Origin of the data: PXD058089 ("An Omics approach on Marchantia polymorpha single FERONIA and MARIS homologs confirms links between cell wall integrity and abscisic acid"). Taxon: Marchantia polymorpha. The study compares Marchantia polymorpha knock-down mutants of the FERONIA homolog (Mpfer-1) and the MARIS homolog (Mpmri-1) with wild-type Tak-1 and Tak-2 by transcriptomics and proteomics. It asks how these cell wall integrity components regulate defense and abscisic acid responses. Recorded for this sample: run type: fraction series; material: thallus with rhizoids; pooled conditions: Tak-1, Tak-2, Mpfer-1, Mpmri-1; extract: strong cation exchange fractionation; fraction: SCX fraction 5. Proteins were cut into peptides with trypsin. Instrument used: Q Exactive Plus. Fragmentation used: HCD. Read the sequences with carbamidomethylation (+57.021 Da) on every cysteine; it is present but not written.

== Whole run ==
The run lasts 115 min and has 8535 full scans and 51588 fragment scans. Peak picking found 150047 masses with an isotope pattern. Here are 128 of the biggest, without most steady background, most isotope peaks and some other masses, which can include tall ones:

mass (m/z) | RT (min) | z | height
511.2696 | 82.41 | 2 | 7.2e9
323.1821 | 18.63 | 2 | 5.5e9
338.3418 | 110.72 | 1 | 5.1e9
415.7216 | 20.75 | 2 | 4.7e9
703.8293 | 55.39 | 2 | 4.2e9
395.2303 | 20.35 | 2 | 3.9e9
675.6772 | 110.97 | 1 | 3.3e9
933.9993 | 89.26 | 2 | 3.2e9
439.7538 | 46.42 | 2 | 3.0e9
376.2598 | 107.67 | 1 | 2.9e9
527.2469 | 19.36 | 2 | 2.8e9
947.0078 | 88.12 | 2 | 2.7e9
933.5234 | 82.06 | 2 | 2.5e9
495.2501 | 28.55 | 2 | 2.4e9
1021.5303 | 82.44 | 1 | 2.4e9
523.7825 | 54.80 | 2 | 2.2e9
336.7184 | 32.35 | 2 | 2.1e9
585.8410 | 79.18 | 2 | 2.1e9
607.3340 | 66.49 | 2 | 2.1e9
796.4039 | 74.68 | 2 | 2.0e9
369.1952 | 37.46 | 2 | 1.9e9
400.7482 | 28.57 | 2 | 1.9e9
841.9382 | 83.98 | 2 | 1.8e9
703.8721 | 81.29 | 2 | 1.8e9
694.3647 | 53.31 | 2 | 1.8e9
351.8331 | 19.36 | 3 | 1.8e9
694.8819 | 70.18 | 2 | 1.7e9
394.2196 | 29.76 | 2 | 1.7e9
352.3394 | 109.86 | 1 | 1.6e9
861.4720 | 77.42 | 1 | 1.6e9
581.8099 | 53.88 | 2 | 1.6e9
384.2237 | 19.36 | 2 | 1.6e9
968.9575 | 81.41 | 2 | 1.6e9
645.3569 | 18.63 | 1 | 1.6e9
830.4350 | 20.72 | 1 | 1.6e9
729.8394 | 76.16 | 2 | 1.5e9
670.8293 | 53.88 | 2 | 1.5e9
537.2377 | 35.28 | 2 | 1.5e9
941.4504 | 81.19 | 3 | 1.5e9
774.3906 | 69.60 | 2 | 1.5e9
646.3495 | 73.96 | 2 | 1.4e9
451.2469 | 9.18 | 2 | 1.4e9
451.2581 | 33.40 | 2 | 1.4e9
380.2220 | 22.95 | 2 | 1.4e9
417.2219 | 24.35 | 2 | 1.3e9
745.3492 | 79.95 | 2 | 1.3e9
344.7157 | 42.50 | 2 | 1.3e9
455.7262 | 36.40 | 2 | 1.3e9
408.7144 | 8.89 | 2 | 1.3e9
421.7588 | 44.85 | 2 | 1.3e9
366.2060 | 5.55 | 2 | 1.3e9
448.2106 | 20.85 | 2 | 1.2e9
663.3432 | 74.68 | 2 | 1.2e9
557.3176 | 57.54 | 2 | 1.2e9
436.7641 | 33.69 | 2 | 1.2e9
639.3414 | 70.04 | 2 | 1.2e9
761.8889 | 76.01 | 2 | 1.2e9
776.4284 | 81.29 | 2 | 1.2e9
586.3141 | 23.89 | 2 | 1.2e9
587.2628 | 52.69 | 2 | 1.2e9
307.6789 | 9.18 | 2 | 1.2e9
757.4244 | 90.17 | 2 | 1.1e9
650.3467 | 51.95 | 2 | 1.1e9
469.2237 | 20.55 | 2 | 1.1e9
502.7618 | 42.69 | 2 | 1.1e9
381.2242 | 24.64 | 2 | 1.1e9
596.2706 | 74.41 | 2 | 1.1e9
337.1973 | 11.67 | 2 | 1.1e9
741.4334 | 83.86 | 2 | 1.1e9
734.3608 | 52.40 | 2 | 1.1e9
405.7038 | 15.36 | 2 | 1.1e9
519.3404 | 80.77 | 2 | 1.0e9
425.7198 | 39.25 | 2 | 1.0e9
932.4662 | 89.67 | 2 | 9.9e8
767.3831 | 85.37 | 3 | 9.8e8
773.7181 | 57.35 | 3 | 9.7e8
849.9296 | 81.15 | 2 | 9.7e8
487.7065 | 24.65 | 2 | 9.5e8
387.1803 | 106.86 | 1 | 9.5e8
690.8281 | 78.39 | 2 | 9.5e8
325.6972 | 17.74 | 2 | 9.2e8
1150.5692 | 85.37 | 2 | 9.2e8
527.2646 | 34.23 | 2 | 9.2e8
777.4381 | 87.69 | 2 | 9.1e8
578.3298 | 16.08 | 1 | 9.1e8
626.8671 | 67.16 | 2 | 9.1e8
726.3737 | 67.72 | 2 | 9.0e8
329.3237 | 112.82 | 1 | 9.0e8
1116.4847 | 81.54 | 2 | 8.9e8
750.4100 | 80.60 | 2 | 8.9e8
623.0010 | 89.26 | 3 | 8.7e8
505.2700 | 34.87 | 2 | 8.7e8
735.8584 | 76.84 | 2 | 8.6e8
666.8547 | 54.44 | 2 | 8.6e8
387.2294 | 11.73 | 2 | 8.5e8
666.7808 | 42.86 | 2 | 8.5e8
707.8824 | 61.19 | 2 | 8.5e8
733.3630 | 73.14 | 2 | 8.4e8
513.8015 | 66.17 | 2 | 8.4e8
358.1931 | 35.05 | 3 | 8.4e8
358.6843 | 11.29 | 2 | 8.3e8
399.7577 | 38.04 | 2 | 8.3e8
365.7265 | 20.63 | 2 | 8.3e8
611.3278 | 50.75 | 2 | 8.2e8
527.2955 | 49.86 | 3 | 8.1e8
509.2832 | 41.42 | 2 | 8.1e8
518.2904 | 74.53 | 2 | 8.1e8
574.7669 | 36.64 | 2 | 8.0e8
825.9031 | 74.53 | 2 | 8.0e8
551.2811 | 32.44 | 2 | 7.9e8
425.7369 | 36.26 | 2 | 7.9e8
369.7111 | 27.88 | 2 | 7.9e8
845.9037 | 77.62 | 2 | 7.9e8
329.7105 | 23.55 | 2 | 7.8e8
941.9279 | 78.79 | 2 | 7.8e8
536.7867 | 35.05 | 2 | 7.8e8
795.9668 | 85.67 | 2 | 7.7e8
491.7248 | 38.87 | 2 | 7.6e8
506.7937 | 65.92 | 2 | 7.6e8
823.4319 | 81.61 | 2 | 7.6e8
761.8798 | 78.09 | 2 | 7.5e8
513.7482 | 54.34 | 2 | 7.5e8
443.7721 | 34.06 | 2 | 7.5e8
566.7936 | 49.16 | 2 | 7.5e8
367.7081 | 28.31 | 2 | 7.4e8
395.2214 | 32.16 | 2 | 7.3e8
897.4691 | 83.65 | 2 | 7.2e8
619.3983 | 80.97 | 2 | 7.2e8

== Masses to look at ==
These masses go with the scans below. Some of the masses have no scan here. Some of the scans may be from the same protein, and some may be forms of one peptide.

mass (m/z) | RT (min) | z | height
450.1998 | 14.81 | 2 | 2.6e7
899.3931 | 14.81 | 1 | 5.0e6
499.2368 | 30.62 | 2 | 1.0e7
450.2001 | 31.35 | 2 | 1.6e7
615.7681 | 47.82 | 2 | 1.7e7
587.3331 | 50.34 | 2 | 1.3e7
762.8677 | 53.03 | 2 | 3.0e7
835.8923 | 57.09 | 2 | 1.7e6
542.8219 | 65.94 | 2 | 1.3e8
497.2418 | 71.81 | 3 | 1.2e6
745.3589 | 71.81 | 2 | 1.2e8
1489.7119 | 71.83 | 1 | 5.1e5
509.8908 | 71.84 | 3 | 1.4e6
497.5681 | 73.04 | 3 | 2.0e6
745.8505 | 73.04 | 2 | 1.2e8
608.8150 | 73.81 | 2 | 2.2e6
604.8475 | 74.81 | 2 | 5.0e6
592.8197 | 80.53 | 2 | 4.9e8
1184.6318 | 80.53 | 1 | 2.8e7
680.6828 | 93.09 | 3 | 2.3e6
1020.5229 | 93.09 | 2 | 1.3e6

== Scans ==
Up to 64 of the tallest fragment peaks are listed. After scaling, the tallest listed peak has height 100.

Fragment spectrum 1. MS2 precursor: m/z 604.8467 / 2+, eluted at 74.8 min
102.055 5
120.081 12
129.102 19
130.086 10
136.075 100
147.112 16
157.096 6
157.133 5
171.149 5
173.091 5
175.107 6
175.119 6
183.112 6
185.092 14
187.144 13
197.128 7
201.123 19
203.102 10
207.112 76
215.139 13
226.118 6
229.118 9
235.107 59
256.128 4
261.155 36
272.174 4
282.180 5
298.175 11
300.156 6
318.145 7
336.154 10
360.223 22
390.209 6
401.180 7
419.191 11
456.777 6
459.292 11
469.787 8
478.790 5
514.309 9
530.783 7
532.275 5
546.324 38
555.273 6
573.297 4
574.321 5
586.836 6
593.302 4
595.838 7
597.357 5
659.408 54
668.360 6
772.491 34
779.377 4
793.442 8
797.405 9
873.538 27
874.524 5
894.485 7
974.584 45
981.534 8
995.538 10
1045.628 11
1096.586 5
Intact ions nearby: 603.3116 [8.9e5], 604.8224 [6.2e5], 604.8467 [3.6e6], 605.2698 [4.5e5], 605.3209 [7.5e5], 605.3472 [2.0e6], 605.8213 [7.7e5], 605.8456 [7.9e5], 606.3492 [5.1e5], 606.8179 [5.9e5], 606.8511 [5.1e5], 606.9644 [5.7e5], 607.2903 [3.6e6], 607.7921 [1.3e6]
Putative IDs:
- YATTLLSVVNK - 99%
From: Phosphoglycerate mutase-like protein (Mp_7g13340, A0AAF6BZ50)
Assignments: y1-H2O at 129.102, y1-NH3 at 130.086, Imm-Y at 136.075, y1 at 147.112, AT internal at 173.091, TT-CO internal at 175.107, LS-H2O internal at 183.112, TT-H2O internal at 185.092, TL-CO internal at 187.144, TL-H2O internal at 197.128, LS internal at 201.123, TT internal at 203.102, a2 at 207.112, TL internal at 215.139, b2 at 235.107, y2 at 261.155, b3-H2O at 318.145, b3 at 336.154, y3 at 360.223, b4-H2O at 419.191, y4 at 459.292, y9-H2O²⁺ at 478.790, y10-H2O²⁺ at 514.309, b5-H2O at 532.275, y5 at 546.324, precursor-H2O²⁺ at 595.838, y6 at 659.408, y7 at 772.491, y8 at 873.538, y9 at 974.584, y10 at 1045.628

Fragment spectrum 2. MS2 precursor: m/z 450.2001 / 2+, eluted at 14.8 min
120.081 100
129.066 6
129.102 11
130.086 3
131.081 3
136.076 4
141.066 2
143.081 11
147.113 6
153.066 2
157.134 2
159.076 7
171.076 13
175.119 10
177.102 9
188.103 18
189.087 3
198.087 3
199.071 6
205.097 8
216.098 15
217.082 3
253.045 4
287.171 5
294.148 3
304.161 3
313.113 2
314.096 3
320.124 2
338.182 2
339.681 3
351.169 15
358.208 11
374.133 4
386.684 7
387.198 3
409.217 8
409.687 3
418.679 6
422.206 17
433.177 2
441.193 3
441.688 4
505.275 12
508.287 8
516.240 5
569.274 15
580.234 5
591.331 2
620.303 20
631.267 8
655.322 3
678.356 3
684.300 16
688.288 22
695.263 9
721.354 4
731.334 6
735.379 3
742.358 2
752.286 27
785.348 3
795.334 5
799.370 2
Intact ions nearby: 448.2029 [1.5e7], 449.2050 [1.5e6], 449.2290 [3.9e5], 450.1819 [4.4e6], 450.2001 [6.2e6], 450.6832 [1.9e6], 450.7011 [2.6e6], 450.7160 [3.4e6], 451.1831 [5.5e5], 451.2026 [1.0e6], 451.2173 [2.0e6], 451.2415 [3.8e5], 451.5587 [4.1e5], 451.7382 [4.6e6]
Putative IDs:
- NTDFAGM(ox)K - 99%
From: Amine oxidase domain-containing protein (AXG93_1988s1270, A0A176VX22)
Assignments: Imm-F at 120.081, AG internal at 129.066, y1-H2O at 129.102, y1-NH3 at 130.086, y1 at 147.113, a2 at 188.103, TD-CO internal at 189.087, b2-H2O at 198.087, b2-NH3 at 199.071, b2 at 216.098, TD internal at 217.082, y3-CH4SO at 287.171, y2 at 294.148, b3-H2O at 313.113, b3-NH3 at 314.096, y3 at 351.169, y4-CH4SO at 358.208, y4 at 422.206, precursor-H2O²⁺ at 441.193, precursor-NH3²⁺ at 441.688, y5-CH4SO at 505.275, y5 at 569.274, y6-CH4SO at 620.303, y6 at 684.300, y7-CH4SO at 721.354, y7 at 785.348
Another precursor seems to contribute: FGDEM(ox)ER [z=2] - y1 at 175.119, b2 at 205.097, y2 at 304.161, b3 at 320.124, y4 at 580.234, y5 at 695.263, y6 at 752.286

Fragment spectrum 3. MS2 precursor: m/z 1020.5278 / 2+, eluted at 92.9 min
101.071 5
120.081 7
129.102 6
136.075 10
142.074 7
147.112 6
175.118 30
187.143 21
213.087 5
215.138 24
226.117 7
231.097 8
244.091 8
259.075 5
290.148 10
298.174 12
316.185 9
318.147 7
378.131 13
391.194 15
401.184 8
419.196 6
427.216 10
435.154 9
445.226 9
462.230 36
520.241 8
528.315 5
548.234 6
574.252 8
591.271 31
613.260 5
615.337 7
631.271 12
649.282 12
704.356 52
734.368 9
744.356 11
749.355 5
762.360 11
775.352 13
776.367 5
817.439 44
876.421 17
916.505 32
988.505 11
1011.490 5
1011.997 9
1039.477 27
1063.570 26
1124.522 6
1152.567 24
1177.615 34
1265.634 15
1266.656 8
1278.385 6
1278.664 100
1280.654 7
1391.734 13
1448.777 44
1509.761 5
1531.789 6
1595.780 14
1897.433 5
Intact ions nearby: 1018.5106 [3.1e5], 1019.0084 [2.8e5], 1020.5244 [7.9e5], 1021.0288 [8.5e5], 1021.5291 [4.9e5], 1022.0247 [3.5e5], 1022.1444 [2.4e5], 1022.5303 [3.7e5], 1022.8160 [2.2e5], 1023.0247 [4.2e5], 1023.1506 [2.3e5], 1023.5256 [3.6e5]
Putative IDs:
- TLTEM(ox)GITNFVILEATDR - 90%
From: Amine oxidase domain-containing protein (AXG93_1988s1270, A0A176VX22)
Assignments: Imm-F at 120.081, y1 at 175.118, a2 at 187.143, TE-H2O internal at 213.087, b2 at 215.138, TE internal at 231.097, y2 at 290.148, b3-H2O at 298.174, b3 at 316.185, M(ox)GI internal at 318.147, TEM(ox) internal at 378.131, y3 at 391.194, M(ox)GIT internal at 419.196, b4-H2O at 427.216, TEM(ox)G internal at 435.154, b4 at 445.226, y4 at 462.230, b5-H2O at 574.252, y5 at 591.271, b6-H2O at 631.271, b6 at 649.282, y6 at 704.356, a7 at 734.368, b7-H2O at 744.356, b7 at 762.360, y7 at 817.439, y8 at 916.505, precursor-NH3²⁺ at 1011.997, y9 at 1063.570, b10 at 1124.522, y10 at 1177.615, y11 at 1278.664, y12 at 1391.734, y13 at 1448.777, y14 at 1595.780

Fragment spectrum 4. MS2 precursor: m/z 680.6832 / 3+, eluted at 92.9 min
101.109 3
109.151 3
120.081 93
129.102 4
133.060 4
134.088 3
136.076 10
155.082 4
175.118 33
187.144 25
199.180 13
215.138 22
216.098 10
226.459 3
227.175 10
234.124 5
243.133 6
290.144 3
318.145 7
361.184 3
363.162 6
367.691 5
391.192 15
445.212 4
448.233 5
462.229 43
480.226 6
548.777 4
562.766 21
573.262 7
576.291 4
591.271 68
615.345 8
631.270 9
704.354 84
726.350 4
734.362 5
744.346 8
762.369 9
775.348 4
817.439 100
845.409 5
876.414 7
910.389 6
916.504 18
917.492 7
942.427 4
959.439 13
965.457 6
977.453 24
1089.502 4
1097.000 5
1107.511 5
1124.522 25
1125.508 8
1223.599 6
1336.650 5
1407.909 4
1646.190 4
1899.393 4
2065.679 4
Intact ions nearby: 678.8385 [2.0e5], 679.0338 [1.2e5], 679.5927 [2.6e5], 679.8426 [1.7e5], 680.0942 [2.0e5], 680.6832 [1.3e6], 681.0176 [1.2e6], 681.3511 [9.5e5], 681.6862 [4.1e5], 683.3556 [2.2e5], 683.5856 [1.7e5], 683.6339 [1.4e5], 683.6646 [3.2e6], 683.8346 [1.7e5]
Same neutral mass as scan 3, at another charge and at about the same time. Recurring here: scan 3's y1, y2, y3, y4, y5, y6, y7 and y8.
Putative IDs:
- TLTEM(ox)GITNFVILEATDR - 99%
From: Amine oxidase domain-containing protein (AXG93_1988s1270, A0A176VX22)
Assignments: Imm-F at 120.081, y1 at 175.118, a2 at 187.144, IL-CO internal at 199.180, b2 at 215.138, TN internal at 216.098, IL internal at 227.175, LE internal at 243.133, y2 at 290.144, M(ox)GI internal at 318.145, NFV internal at 361.184, TNF internal at 363.162, y3 at 391.192, y4 at 462.229, y5-H2O at 573.262, y5 at 591.271, b6-H2O at 631.270, y6 at 704.354, b7 at 762.369, y7 at 817.439, b8-H2O at 845.409, y8 at 916.504, b9-H2O at 959.439, b9 at 977.453, b10 at 1124.522, b11 at 1223.599

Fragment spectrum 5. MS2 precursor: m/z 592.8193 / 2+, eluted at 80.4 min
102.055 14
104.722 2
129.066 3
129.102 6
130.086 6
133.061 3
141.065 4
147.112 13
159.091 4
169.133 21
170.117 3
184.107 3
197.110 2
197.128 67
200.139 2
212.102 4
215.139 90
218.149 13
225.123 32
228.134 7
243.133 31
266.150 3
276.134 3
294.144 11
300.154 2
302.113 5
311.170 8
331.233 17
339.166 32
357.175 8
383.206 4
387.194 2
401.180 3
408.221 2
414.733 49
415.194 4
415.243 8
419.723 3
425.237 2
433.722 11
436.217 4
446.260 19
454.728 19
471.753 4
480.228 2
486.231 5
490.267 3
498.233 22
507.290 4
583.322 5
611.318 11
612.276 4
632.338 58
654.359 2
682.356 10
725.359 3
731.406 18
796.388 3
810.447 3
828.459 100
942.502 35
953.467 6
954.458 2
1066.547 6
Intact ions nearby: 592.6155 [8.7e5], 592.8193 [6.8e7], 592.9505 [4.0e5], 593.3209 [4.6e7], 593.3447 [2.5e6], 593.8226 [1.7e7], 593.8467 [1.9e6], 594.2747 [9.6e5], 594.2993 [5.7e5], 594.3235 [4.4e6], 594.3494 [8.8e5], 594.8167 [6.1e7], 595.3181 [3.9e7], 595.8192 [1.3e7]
Putative IDs:
- ELNPVWDLAK - 99%
From: Amine oxidase domain-containing protein (AXG93_1988s1270, A0A176VX22)
Assignments: a1 at 102.055, y1-H2O at 129.102, y1-NH3 at 130.086, y1 at 147.112, Imm-W at 159.091, PV-CO internal at 169.133, NP-CO internal at 184.107, PV internal at 197.128, y2-H2O at 200.139, NP internal at 212.102, a2 at 215.139, y2 at 218.149, b2-H2O at 225.123, LN internal at 228.134, b2 at 243.133, DLA internal at 300.154, WD internal at 302.113, NPV internal at 311.170, y3 at 331.233, b3-H2O at 339.166, b3 at 357.175, PVW internal at 383.206, VWD internal at 401.180, y7²⁺ at 414.733, WDL internal at 415.194, b4-H2O at 436.217, y4 at 446.260, y8²⁺ at 471.753, WDLA internal at 486.231, PVWD internal at 498.233, PVWDL internal at 611.318, y5 at 632.338, PVWDLA internal at 682.356, y6 at 731.406, y7-H2O at 810.447, y7 at 828.459, y8 at 942.502

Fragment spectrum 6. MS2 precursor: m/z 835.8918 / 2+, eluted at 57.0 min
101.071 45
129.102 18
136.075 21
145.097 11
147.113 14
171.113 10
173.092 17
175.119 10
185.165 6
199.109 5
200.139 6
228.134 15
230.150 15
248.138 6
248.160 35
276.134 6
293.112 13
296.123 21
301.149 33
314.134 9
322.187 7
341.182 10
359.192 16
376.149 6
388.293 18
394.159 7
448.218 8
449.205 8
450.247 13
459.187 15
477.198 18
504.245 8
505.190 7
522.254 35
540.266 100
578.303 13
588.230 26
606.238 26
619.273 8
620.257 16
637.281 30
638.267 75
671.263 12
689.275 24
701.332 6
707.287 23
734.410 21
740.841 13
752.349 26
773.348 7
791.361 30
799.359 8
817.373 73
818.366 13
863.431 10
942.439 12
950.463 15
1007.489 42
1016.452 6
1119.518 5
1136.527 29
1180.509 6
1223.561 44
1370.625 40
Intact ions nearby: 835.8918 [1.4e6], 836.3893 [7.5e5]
Putative IDs:
- TAQFSEGSEGVQQFR - 99%
From: JmjC domain-containing protein (Mp_5g06080, A0AAF6BFG3)
Assignments: Imm-Q at 101.071, a2 at 145.097, b2 at 173.092, y1 at 175.119, b3 at 301.149, y2 at 322.187, b4 at 448.218, y3 at 450.247, y9²⁺ at 504.245, y4 at 578.303, y13-H2O²⁺ at 740.841, y7 at 863.431, y8 at 950.463, y9 at 1007.489, y10-NH3 at 1119.518, y10 at 1136.527, y11 at 1223.561, y12 at 1370.625

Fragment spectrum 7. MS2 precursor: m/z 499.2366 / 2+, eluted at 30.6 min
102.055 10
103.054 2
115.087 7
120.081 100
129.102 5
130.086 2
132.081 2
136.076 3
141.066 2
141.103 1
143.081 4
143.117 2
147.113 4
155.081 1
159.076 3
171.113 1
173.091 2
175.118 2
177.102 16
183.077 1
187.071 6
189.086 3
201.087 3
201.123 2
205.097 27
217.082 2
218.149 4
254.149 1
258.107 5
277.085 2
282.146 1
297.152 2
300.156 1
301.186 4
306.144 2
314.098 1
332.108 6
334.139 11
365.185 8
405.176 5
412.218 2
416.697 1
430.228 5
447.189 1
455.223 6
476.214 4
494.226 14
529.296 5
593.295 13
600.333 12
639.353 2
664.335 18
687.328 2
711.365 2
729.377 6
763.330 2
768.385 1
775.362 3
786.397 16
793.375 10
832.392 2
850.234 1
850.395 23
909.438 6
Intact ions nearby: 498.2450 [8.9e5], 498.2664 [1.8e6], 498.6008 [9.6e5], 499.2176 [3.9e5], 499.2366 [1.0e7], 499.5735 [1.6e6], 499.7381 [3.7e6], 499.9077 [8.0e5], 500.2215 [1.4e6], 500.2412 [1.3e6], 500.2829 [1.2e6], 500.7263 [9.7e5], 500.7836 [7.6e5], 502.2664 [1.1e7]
Putative IDs:
- FGEAVEM(ox)AK - 99%
From: Uncharacterized protein (Mp_1g09720, A0AAF6AND1)
Assignments: Imm-E at 102.055, Imm-F at 120.081, y1-H2O at 129.102, y1-NH3 at 130.086, AV-CO internal at 143.117, y1 at 147.113, GE-CO internal at 159.076, AV internal at 171.113, EA-CO internal at 173.091, a2 at 177.102, EA-H2O internal at 183.077, GE internal at 187.071, EA internal at 201.087, y2-NH3 at 201.123, b2 at 205.097, y2 at 218.149, GEA internal at 258.107, EM(ox) internal at 277.085, EAV-H2O internal at 282.146, y5²⁺ at 297.152, EAV internal at 300.156, y3-CH4SO at 301.186, a3 at 306.144, b3 at 334.139, y3 at 365.185, b4 at 405.176, y8-H2O²⁺ at 416.697, y4-CH4SO at 430.228, AVEM(ox) internal at 447.189, y4-H2O at 476.214, y4 at 494.226, y5-CH4SO at 529.296, y5 at 593.295, y6-CH4SO at 600.333, y6 at 664.335, y7-CH4SO at 729.377, y7-H2O at 775.362, y8-CH4SO at 786.397, y7 at 793.375, y8-H2O at 832.392, y8 at 850.395

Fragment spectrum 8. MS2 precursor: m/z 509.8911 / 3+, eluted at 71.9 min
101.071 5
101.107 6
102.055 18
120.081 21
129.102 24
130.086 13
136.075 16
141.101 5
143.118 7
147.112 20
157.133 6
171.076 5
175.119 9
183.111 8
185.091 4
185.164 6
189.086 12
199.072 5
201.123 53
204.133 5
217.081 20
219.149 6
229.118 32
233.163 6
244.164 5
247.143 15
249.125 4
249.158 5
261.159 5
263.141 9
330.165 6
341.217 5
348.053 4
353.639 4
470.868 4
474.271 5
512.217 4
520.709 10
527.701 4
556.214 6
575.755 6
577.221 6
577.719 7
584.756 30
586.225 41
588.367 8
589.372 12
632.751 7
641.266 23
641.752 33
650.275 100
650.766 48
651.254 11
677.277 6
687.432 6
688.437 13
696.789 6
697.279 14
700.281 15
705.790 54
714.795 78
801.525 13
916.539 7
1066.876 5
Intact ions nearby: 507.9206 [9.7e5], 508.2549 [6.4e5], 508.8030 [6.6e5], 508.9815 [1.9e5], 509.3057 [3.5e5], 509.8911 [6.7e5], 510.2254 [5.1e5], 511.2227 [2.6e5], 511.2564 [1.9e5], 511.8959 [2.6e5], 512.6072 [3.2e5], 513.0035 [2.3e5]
Putative IDs:
- VEMGANWVEGVNGK with a calcium ion in place of two protons (+37.947 Da) (unlocalised) - 90%
From: Amine oxidase domain-containing protein (AXG93_1988s1270, A0A176VX22)
Assignments: Imm-K at 101.107, Imm-E at 102.055, y1-H2O at 129.102, y1-NH3 at 130.086, y1 at 147.112, a2 at 201.123, y2 at 204.133, b2 at 229.118, y9-NH3²⁺ at 512.217, y11-H2O²⁺ at 575.755, y11²⁺ at 584.756, y12²⁺ at 650.275, y13-H2O²⁺ at 705.790, y13²⁺ at 714.795

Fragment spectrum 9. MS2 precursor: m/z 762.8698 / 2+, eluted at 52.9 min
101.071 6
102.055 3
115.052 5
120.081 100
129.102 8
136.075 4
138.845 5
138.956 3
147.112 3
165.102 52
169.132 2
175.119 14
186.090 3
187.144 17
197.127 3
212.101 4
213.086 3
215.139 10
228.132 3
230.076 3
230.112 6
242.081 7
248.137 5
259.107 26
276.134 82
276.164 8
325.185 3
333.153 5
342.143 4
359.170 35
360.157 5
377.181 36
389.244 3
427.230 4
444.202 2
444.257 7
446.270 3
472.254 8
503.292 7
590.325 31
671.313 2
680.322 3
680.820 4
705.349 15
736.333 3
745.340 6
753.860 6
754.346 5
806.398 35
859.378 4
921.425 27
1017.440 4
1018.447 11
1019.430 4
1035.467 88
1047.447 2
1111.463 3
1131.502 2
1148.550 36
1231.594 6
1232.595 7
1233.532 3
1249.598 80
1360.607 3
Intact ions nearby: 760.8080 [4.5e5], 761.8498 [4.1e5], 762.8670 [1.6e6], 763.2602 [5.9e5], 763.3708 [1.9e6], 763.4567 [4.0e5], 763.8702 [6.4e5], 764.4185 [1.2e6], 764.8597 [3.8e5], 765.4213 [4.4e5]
Putative IDs:
- FQTINDTDSGGLTR - 99%
From: Uncharacterized protein (Mp_1g09720, A0AAF6AND1)
Assignments: Imm-Q at 101.071, Imm-F at 120.081, y1 at 175.119, TI-CO internal at 187.144, TI-H2O internal at 197.127, QT-H2O internal at 212.101, TI internal at 215.139, IN internal at 228.132, ND internal at 230.076, QT internal at 230.112, a2 at 248.137, b2-NH3 at 259.107, b2 at 276.134, y2 at 276.164, b3-H2O at 359.170, b3-NH3 at 360.157, b3 at 377.181, y4 at 446.270, b4-H2O at 472.254, y5 at 503.292, y6 at 590.325, y13-H2O²⁺ at 680.322, y13-NH3²⁺ at 680.820, y7 at 705.349, precursor-H2O²⁺ at 753.860, precursor-NH3²⁺ at 754.346, y8 at 806.398, y9 at 921.425, y10-NH3 at 1018.447, y10 at 1035.467, y11 at 1148.550, y12-H2O at 1231.594, y12-H2O+i at 1232.595, y12 at 1249.598

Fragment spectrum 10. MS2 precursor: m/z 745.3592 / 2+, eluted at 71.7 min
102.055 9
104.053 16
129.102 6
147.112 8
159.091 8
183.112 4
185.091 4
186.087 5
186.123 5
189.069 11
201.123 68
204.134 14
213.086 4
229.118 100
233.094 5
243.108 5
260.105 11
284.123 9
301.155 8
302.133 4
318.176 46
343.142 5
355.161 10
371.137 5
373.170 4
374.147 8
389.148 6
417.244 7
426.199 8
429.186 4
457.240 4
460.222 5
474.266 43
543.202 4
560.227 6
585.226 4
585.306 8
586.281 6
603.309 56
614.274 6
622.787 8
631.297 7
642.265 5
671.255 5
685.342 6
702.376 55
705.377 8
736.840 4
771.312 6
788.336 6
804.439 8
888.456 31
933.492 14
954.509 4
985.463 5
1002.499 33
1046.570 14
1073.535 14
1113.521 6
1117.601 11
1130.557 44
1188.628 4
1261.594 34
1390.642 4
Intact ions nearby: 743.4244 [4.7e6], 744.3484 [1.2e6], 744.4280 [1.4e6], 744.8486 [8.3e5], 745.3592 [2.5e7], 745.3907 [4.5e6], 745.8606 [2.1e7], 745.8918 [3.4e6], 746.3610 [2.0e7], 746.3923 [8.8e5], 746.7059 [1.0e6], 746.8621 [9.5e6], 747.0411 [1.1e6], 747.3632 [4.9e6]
Relative to scan 8, this peptide measures about 37.95 Da lighter. Recurring here: scan 8's b2, y1 and y2. Shifted by that mass, divided by the ion's charge: scan 8's y12²⁺ to 631.297.
Putative IDs:
- VEMGANWVEGVNGK - 99%
From: Amine oxidase domain-containing protein (AXG93_1988s1270, A0A176VX22)
Assignments: Imm-E at 102.055, Imm-M at 104.053, y1-H2O at 129.102, y1 at 147.112, Imm-W at 159.091, AN internal at 186.087, y2-H2O at 186.123, MG internal at 189.069, a2 at 201.123, y2 at 204.134, b2 at 229.118, GAN internal at 243.108, MGA internal at 260.105, y3 at 318.176, MGAN internal at 374.147, EMGA internal at 389.148, y4 at 417.244, GANW internal at 429.186, y5-NH3 at 457.240, y5 at 474.266, y6-NH3 at 586.281, y6 at 603.309, y12-NH3²⁺ at 622.787, y12²⁺ at 631.297, y7 at 702.376, precursor-NH3²⁺ at 736.840, b7-NH3 at 771.312, b7 at 788.336, y8 at 888.456, y9-NH3 at 985.463, y9 at 1002.499, y10 at 1073.535, y11-NH3 at 1113.521, y11 at 1130.557, y12 at 1261.594, y13 at 1390.642
Another precursor seems to contribute: ETAAALEVTLQESK [z=2] - b3 at 302.133, b4 at 373.170, y6 at 705.377, y7 at 804.439, y8 at 933.492, y9 at 1046.570, y10 at 1117.601

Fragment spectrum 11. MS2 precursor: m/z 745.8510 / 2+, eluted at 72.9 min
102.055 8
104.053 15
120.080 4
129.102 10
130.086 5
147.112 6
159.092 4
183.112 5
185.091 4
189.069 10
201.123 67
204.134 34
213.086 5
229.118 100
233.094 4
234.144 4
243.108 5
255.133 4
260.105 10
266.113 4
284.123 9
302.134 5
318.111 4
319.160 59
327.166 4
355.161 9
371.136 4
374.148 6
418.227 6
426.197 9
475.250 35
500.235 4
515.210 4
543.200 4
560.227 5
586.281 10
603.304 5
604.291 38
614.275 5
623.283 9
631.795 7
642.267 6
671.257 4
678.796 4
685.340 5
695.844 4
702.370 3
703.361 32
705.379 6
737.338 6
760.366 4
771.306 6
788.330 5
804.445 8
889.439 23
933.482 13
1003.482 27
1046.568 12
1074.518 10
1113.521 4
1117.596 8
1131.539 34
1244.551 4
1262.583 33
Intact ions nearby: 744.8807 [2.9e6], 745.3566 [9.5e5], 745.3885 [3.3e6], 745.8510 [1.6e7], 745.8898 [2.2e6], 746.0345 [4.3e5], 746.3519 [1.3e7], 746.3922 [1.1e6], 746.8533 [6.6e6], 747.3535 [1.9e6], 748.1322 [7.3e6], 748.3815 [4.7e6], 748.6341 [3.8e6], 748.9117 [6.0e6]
Compared with scan 10, this peptide measures about 0.98 Da heavier. Shared peaks include that scan's b2, b7, y1 and y2. Shifted by that mass: scan 10's y3 to 319.160, y4 to 418.227, y5 to 475.250, y6 to 604.291, y7 to 703.361.
Putative IDs:
- VEMGANWVEGVN(deam)GK - 99%
From: Amine oxidase domain-containing protein (AXG93_1988s1270, A0A176VX22)
Assignments: Imm-E at 102.055, Imm-M at 104.053, y1-H2O at 129.102, y1-NH3 at 130.086, y1 at 147.112, Imm-W at 159.092, MG internal at 189.069, a2 at 201.123, y2 at 204.134, b2 at 229.118, GAN internal at 243.108, MGA internal at 260.105, y3-NH3 at 302.134, EMG internal at 318.111, y3 at 319.160, MGAN internal at 374.148, y4 at 418.227, y5 at 475.250, y6-H2O at 586.281, y6 at 604.291, y12-NH3²⁺ at 623.283, y12²⁺ at 631.795, y7 at 703.361, precursor-NH3²⁺ at 737.338, b7-NH3 at 771.306, b7 at 788.330, y8 at 889.439, y9 at 1003.482, y10 at 1074.518, y11-H2O at 1113.521, y11 at 1131.539, y12 at 1262.583

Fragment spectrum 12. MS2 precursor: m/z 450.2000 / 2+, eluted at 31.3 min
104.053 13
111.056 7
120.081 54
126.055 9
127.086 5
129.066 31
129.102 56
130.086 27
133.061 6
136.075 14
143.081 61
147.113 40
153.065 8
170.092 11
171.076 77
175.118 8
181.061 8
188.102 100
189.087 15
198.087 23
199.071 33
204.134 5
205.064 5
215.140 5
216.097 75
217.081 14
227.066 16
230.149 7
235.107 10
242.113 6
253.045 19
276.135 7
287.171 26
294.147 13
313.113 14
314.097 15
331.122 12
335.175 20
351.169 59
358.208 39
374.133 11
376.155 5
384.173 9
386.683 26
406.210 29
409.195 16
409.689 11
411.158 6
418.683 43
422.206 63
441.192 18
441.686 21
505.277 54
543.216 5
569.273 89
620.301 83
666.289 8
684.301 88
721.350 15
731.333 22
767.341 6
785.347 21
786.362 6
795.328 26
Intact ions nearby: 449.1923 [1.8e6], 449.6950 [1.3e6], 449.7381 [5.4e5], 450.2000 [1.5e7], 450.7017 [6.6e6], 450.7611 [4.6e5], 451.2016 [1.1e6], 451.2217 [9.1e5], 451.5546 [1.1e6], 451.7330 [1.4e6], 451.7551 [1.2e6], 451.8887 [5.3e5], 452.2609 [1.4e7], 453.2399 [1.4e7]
The same precursor as scan 2, but 17 min later. The peaks in common include scan 2's b2, y1, y2, y3, y4, y5, y6 and y7.
Putative IDs:
- NTDFAGM(ox)K - 99%
From: Amine oxidase domain-containing protein (AXG93_1988s1270, A0A176VX22)
Assignments: Imm-M at 104.053, Imm-F at 120.081, AG internal at 129.066, y1-H2O at 129.102, y1-NH3 at 130.086, y1 at 147.113, a2 at 188.102, TD-CO internal at 189.087, b2-H2O at 198.087, b2-NH3 at 199.071, GM(ox) internal at 205.064, b2 at 216.097, TD internal at 217.081, y2-CH4SO at 230.149, y2-H2O at 276.135, y3-CH4SO at 287.171, y2 at 294.147, b3-H2O at 313.113, b3-NH3 at 314.097, b3 at 331.122, y3 at 351.169, y4-CH4SO at 358.208, y7-H2O²⁺ at 384.173, y4 at 422.206, precursor-H2O²⁺ at 441.192, precursor-NH3²⁺ at 441.686, y5-CH4SO at 505.277, y5 at 569.273, y6-CH4SO at 620.301, y6-H2O at 666.289, y6 at 684.301, y7-CH4SO at 721.350, y7-H2O at 767.341, y7 at 785.347

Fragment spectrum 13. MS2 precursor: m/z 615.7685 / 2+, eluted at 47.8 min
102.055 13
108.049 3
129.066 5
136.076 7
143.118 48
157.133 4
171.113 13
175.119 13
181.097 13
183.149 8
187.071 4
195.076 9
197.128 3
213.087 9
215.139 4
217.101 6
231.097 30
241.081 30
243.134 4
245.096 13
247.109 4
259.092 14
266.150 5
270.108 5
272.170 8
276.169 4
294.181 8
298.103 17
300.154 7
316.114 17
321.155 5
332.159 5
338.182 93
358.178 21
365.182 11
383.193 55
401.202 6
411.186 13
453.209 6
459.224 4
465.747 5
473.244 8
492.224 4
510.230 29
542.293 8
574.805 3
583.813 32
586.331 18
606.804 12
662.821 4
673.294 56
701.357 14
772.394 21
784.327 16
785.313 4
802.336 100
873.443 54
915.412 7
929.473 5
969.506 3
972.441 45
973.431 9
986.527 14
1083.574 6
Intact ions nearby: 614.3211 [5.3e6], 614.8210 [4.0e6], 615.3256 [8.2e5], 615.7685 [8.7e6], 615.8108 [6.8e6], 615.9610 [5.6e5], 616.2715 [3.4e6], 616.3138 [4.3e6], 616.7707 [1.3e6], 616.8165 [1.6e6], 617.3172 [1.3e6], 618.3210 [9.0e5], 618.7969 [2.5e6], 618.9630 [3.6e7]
Putative IDs:
- EEGIEYGDYR - 99%
From: Uncharacterized protein (Mp_1g09720, A0AAF6AND1)
Assignments: a1 at 102.055, Imm-Y at 136.076, GI-CO internal at 143.118, GI internal at 171.113, y1 at 175.119, EG internal at 187.071, IE-CO internal at 215.139, a2 at 231.097, b2-H2O at 241.081, IE internal at 243.134, b2 at 259.092, b3-H2O at 298.103, EGI internal at 300.154, b3 at 316.114, y2-NH3 at 321.155, y2 at 338.182, b4-H2O at 411.186, y3 at 453.209, y4-H2O at 492.224, y4 at 510.230, y5 at 673.294, y6-H2O at 784.327, y6-NH3 at 785.313, y6 at 802.336, y7 at 915.412, y8 at 972.441
Another precursor seems to contribute: M(ox)PITADLSNPR [z=2] - b2 at 245.096, y2 at 272.170, b3 at 358.178, b4 at 459.224, y4 at 473.244, y5 at 586.331, y6 at 701.357, y7 at 772.394, y8 at 873.443, y9 at 986.527, y10 at 1083.574

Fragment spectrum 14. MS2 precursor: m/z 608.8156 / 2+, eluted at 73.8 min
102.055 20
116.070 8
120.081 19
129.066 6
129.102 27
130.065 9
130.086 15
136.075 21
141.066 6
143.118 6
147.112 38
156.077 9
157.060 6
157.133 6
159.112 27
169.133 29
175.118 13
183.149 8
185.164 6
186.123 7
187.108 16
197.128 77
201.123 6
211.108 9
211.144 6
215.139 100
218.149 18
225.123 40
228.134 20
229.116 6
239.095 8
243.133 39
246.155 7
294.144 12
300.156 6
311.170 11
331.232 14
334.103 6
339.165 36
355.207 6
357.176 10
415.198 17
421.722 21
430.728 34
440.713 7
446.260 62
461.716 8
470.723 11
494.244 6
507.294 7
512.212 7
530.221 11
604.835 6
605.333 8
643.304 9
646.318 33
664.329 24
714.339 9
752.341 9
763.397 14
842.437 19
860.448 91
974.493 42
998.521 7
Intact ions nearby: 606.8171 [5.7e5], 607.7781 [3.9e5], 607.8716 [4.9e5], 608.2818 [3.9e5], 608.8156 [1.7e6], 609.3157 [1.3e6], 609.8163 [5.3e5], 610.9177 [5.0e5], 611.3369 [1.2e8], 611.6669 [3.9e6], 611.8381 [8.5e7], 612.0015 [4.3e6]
Relative to scan 5, this peptide measures about 31.99 Da heavier. The peaks in common include scan 5's b2, b3, y1, y2, y3 and y4. Moved by the same mass, divided by the ion's charge: scan 5's y5 to 664.329, y6 to 763.397, y7 to 860.448, y7²⁺ to 430.728, y8 to 974.493.
Putative IDs:
- ELNPVW(diox)DLAK - 90%
From: Amine oxidase domain-containing protein (AXG93_1988s1270, A0A176VX22)
Assignments: a1 at 102.055, y1-H2O at 129.102, y1-NH3 at 130.086, y1 at 147.112, PV-CO internal at 169.133, PV internal at 197.128, y2-NH3 at 201.123, a2 at 215.139, y2 at 218.149, b2-H2O at 225.123, LN internal at 228.134, DL internal at 229.116, b2 at 243.133, DLA internal at 300.156, NPV internal at 311.170, y3 at 331.232, W(diox)D internal at 334.103, b3-H2O at 339.165, b3 at 357.176, PVW(diox) internal at 415.198, y7-H2O²⁺ at 421.722, y7²⁺ at 430.728, y4 at 446.260, PVW(diox)D internal at 530.221, PVW(diox)DL internal at 643.304, y5-H2O at 646.318, y5 at 664.329, PVW(diox)DLA internal at 714.339, y6 at 763.397, y7-H2O at 842.437, y7 at 860.448, y8 at 974.493

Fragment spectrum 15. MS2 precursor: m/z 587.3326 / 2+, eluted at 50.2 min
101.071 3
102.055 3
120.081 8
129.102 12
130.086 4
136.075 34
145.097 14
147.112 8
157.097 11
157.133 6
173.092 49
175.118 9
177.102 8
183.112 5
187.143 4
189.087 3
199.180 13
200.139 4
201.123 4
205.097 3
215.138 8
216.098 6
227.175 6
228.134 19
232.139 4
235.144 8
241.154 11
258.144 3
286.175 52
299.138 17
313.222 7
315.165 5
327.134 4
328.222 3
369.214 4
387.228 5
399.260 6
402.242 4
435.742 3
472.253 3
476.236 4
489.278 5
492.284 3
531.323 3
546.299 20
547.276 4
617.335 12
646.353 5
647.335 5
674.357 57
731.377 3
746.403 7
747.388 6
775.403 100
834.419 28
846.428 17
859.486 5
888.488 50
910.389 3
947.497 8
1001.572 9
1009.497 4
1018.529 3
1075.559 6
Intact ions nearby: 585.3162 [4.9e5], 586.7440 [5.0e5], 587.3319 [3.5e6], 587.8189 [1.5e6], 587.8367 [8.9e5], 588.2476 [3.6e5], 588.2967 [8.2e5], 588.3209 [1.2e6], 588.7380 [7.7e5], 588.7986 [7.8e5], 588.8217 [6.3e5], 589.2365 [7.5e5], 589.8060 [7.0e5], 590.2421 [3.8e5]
Putative IDs:
- TAIITGAGSGIGR - 99%
From: Uncharacterized protein (Mp_1g09720, A0AAF6AND1)
Assignments: a2 at 145.097, b2 at 173.092, y1 at 175.118, IT-CO internal at 187.143, II-CO internal at 199.180, IT internal at 215.138, AGS internal at 216.098, II internal at 227.175, GIG internal at 228.134, y2 at 232.139, SGI internal at 258.144, b3 at 286.175, GSGI internal at 315.165, IIT internal at 328.222, b4 at 399.260, y4 at 402.242, y10-H2O²⁺ at 435.742, y5-NH3 at 472.253, y5 at 489.278, y11-H2O²⁺ at 492.284, y6 at 546.299, y7 at 617.335, y8 at 674.357, y9 at 775.403, y10 at 888.488, y11 at 1001.572
Another precursor seems to contribute: YYAEDLTAAR [z=2] - b2 at 327.134, y5 at 531.323, y6 at 646.353, y8 at 846.428, y9 at 1009.497

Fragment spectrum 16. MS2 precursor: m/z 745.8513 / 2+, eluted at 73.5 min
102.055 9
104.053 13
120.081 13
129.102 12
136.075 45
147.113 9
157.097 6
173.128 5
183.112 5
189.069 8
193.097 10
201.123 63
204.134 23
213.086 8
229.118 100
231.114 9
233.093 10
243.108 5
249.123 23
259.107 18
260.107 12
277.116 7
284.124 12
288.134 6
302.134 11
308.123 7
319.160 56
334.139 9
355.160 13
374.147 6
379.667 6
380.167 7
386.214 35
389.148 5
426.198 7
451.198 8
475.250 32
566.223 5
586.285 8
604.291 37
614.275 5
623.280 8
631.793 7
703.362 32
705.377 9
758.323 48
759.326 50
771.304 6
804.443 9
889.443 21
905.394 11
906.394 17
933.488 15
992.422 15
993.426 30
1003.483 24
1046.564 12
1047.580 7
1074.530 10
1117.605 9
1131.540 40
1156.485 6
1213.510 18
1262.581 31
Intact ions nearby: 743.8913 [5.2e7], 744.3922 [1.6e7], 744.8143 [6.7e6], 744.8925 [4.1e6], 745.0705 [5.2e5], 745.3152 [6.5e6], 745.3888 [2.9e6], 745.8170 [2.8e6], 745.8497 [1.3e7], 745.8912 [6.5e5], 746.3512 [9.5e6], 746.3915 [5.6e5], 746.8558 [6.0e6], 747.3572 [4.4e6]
Same precursor as scan 11. Shared peaks include scan 11's y5, y6, y7, y8, y9, y11, y12 and y12²⁺.
Putative IDs:
- VEMGANWVEGVN(deam)GK - 99%
From: Amine oxidase domain-containing protein (AXG93_1988s1270, A0A176VX22)
Assignments: Imm-E at 102.055, Imm-M at 104.053, y1-H2O at 129.102, y1 at 147.113, GV internal at 157.097, MG internal at 189.069, a2 at 201.123, y2 at 204.134, b2 at 229.118, GAN internal at 243.108, MGA internal at 260.107, y3-NH3 at 302.134, y3 at 319.160, MGAN internal at 374.147, EMGA internal at 389.148, y5 at 475.250, y6-H2O at 586.285, y6 at 604.291, y12-NH3²⁺ at 623.280, y12²⁺ at 631.793, y7 at 703.362, b7-NH3 at 771.304, y8 at 889.443, y9 at 1003.483, y11 at 1131.540, y12 at 1262.581

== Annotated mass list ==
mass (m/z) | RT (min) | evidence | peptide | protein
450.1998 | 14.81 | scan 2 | NTDFAGM(ox)K | Amine oxidase domain-containing protein (A0A176VX22)
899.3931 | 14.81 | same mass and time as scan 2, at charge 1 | NTDFAGM(ox)K | Amine oxidase domain-containing protein (A0A176VX22)
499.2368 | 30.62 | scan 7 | FGEAVEM(ox)AK | Uncharacterized protein (A0AAF6AND1)
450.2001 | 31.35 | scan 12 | NTDFAGM(ox)K | Amine oxidase domain-containing protein (A0A176VX22)
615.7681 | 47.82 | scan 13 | EEGIEYGDYR | Uncharacterized protein (A0AAF6AND1)
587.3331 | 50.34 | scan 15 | TAIITGAGSGIGR | Uncharacterized protein (A0AAF6AND1)
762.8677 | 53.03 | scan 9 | FQTINDTDSGGLTR | Uncharacterized protein (A0AAF6AND1)
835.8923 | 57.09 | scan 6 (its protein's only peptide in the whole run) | TAQFSEGSEGVQQFR | JmjC domain-containing protein (A0AAF6BFG3) (rests on one peptide)
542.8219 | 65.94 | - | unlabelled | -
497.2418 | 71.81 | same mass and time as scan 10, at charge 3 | VEMGANWVEGVNGK | Amine oxidase domain-containing protein (A0A176VX22)
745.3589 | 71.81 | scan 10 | VEMGANWVEGVNGK | Amine oxidase domain-containing protein (A0A176VX22)
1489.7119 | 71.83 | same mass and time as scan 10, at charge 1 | VEMGANWVEGVNGK | Amine oxidase domain-containing protein (A0A176VX22)
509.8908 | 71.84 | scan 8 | VEMGANWVEGVNGK and a calcium ion in place of two protons (+37.947 Da), position not fixed by the fragments | Amine oxidase domain-containing protein (A0A176VX22)
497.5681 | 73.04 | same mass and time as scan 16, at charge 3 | VEMGANWVEGVN(deam)GK | Amine oxidase domain-containing protein (A0A176VX22)
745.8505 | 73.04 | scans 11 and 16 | VEMGANWVEGVN(deam)GK | Amine oxidase domain-containing protein (A0A176VX22)
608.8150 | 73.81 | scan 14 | ELNPVW(diox)DLAK | Amine oxidase domain-containing protein (A0A176VX22)
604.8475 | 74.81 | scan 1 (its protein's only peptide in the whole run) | YATTLLSVVNK | Phosphoglycerate mutase-like protein (A0AAF6BZ50) (rests on one peptide)
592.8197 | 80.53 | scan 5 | ELNPVWDLAK | Amine oxidase domain-containing protein (A0A176VX22)
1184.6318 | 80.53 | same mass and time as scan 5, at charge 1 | ELNPVWDLAK | Amine oxidase domain-containing protein (A0A176VX22)
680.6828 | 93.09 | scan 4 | TLTEM(ox)GITNFVILEATDR | Amine oxidase domain-containing protein (A0A176VX22)
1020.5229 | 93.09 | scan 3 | TLTEM(ox)GITNFVILEATDR | Amine oxidase domain-containing protein (A0A176VX22)

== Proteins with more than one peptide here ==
- Scans 2, 3, 4, 5, 8, 10, 11, 12, 14 and 16: 4 peptides of Amine oxidase domain-containing protein (AXG93_1988s1270, A0A176VX22). These scans cover residues 43-60 and 67-98 of its 526 residues.
- Scans 7, 9, 13 and 15: 4 peptides of Uncharacterized protein (Mp_1g09720, A0AAF6AND1). These scans cover residues 24-47, 59-71 and 269-277 of its 309 residues.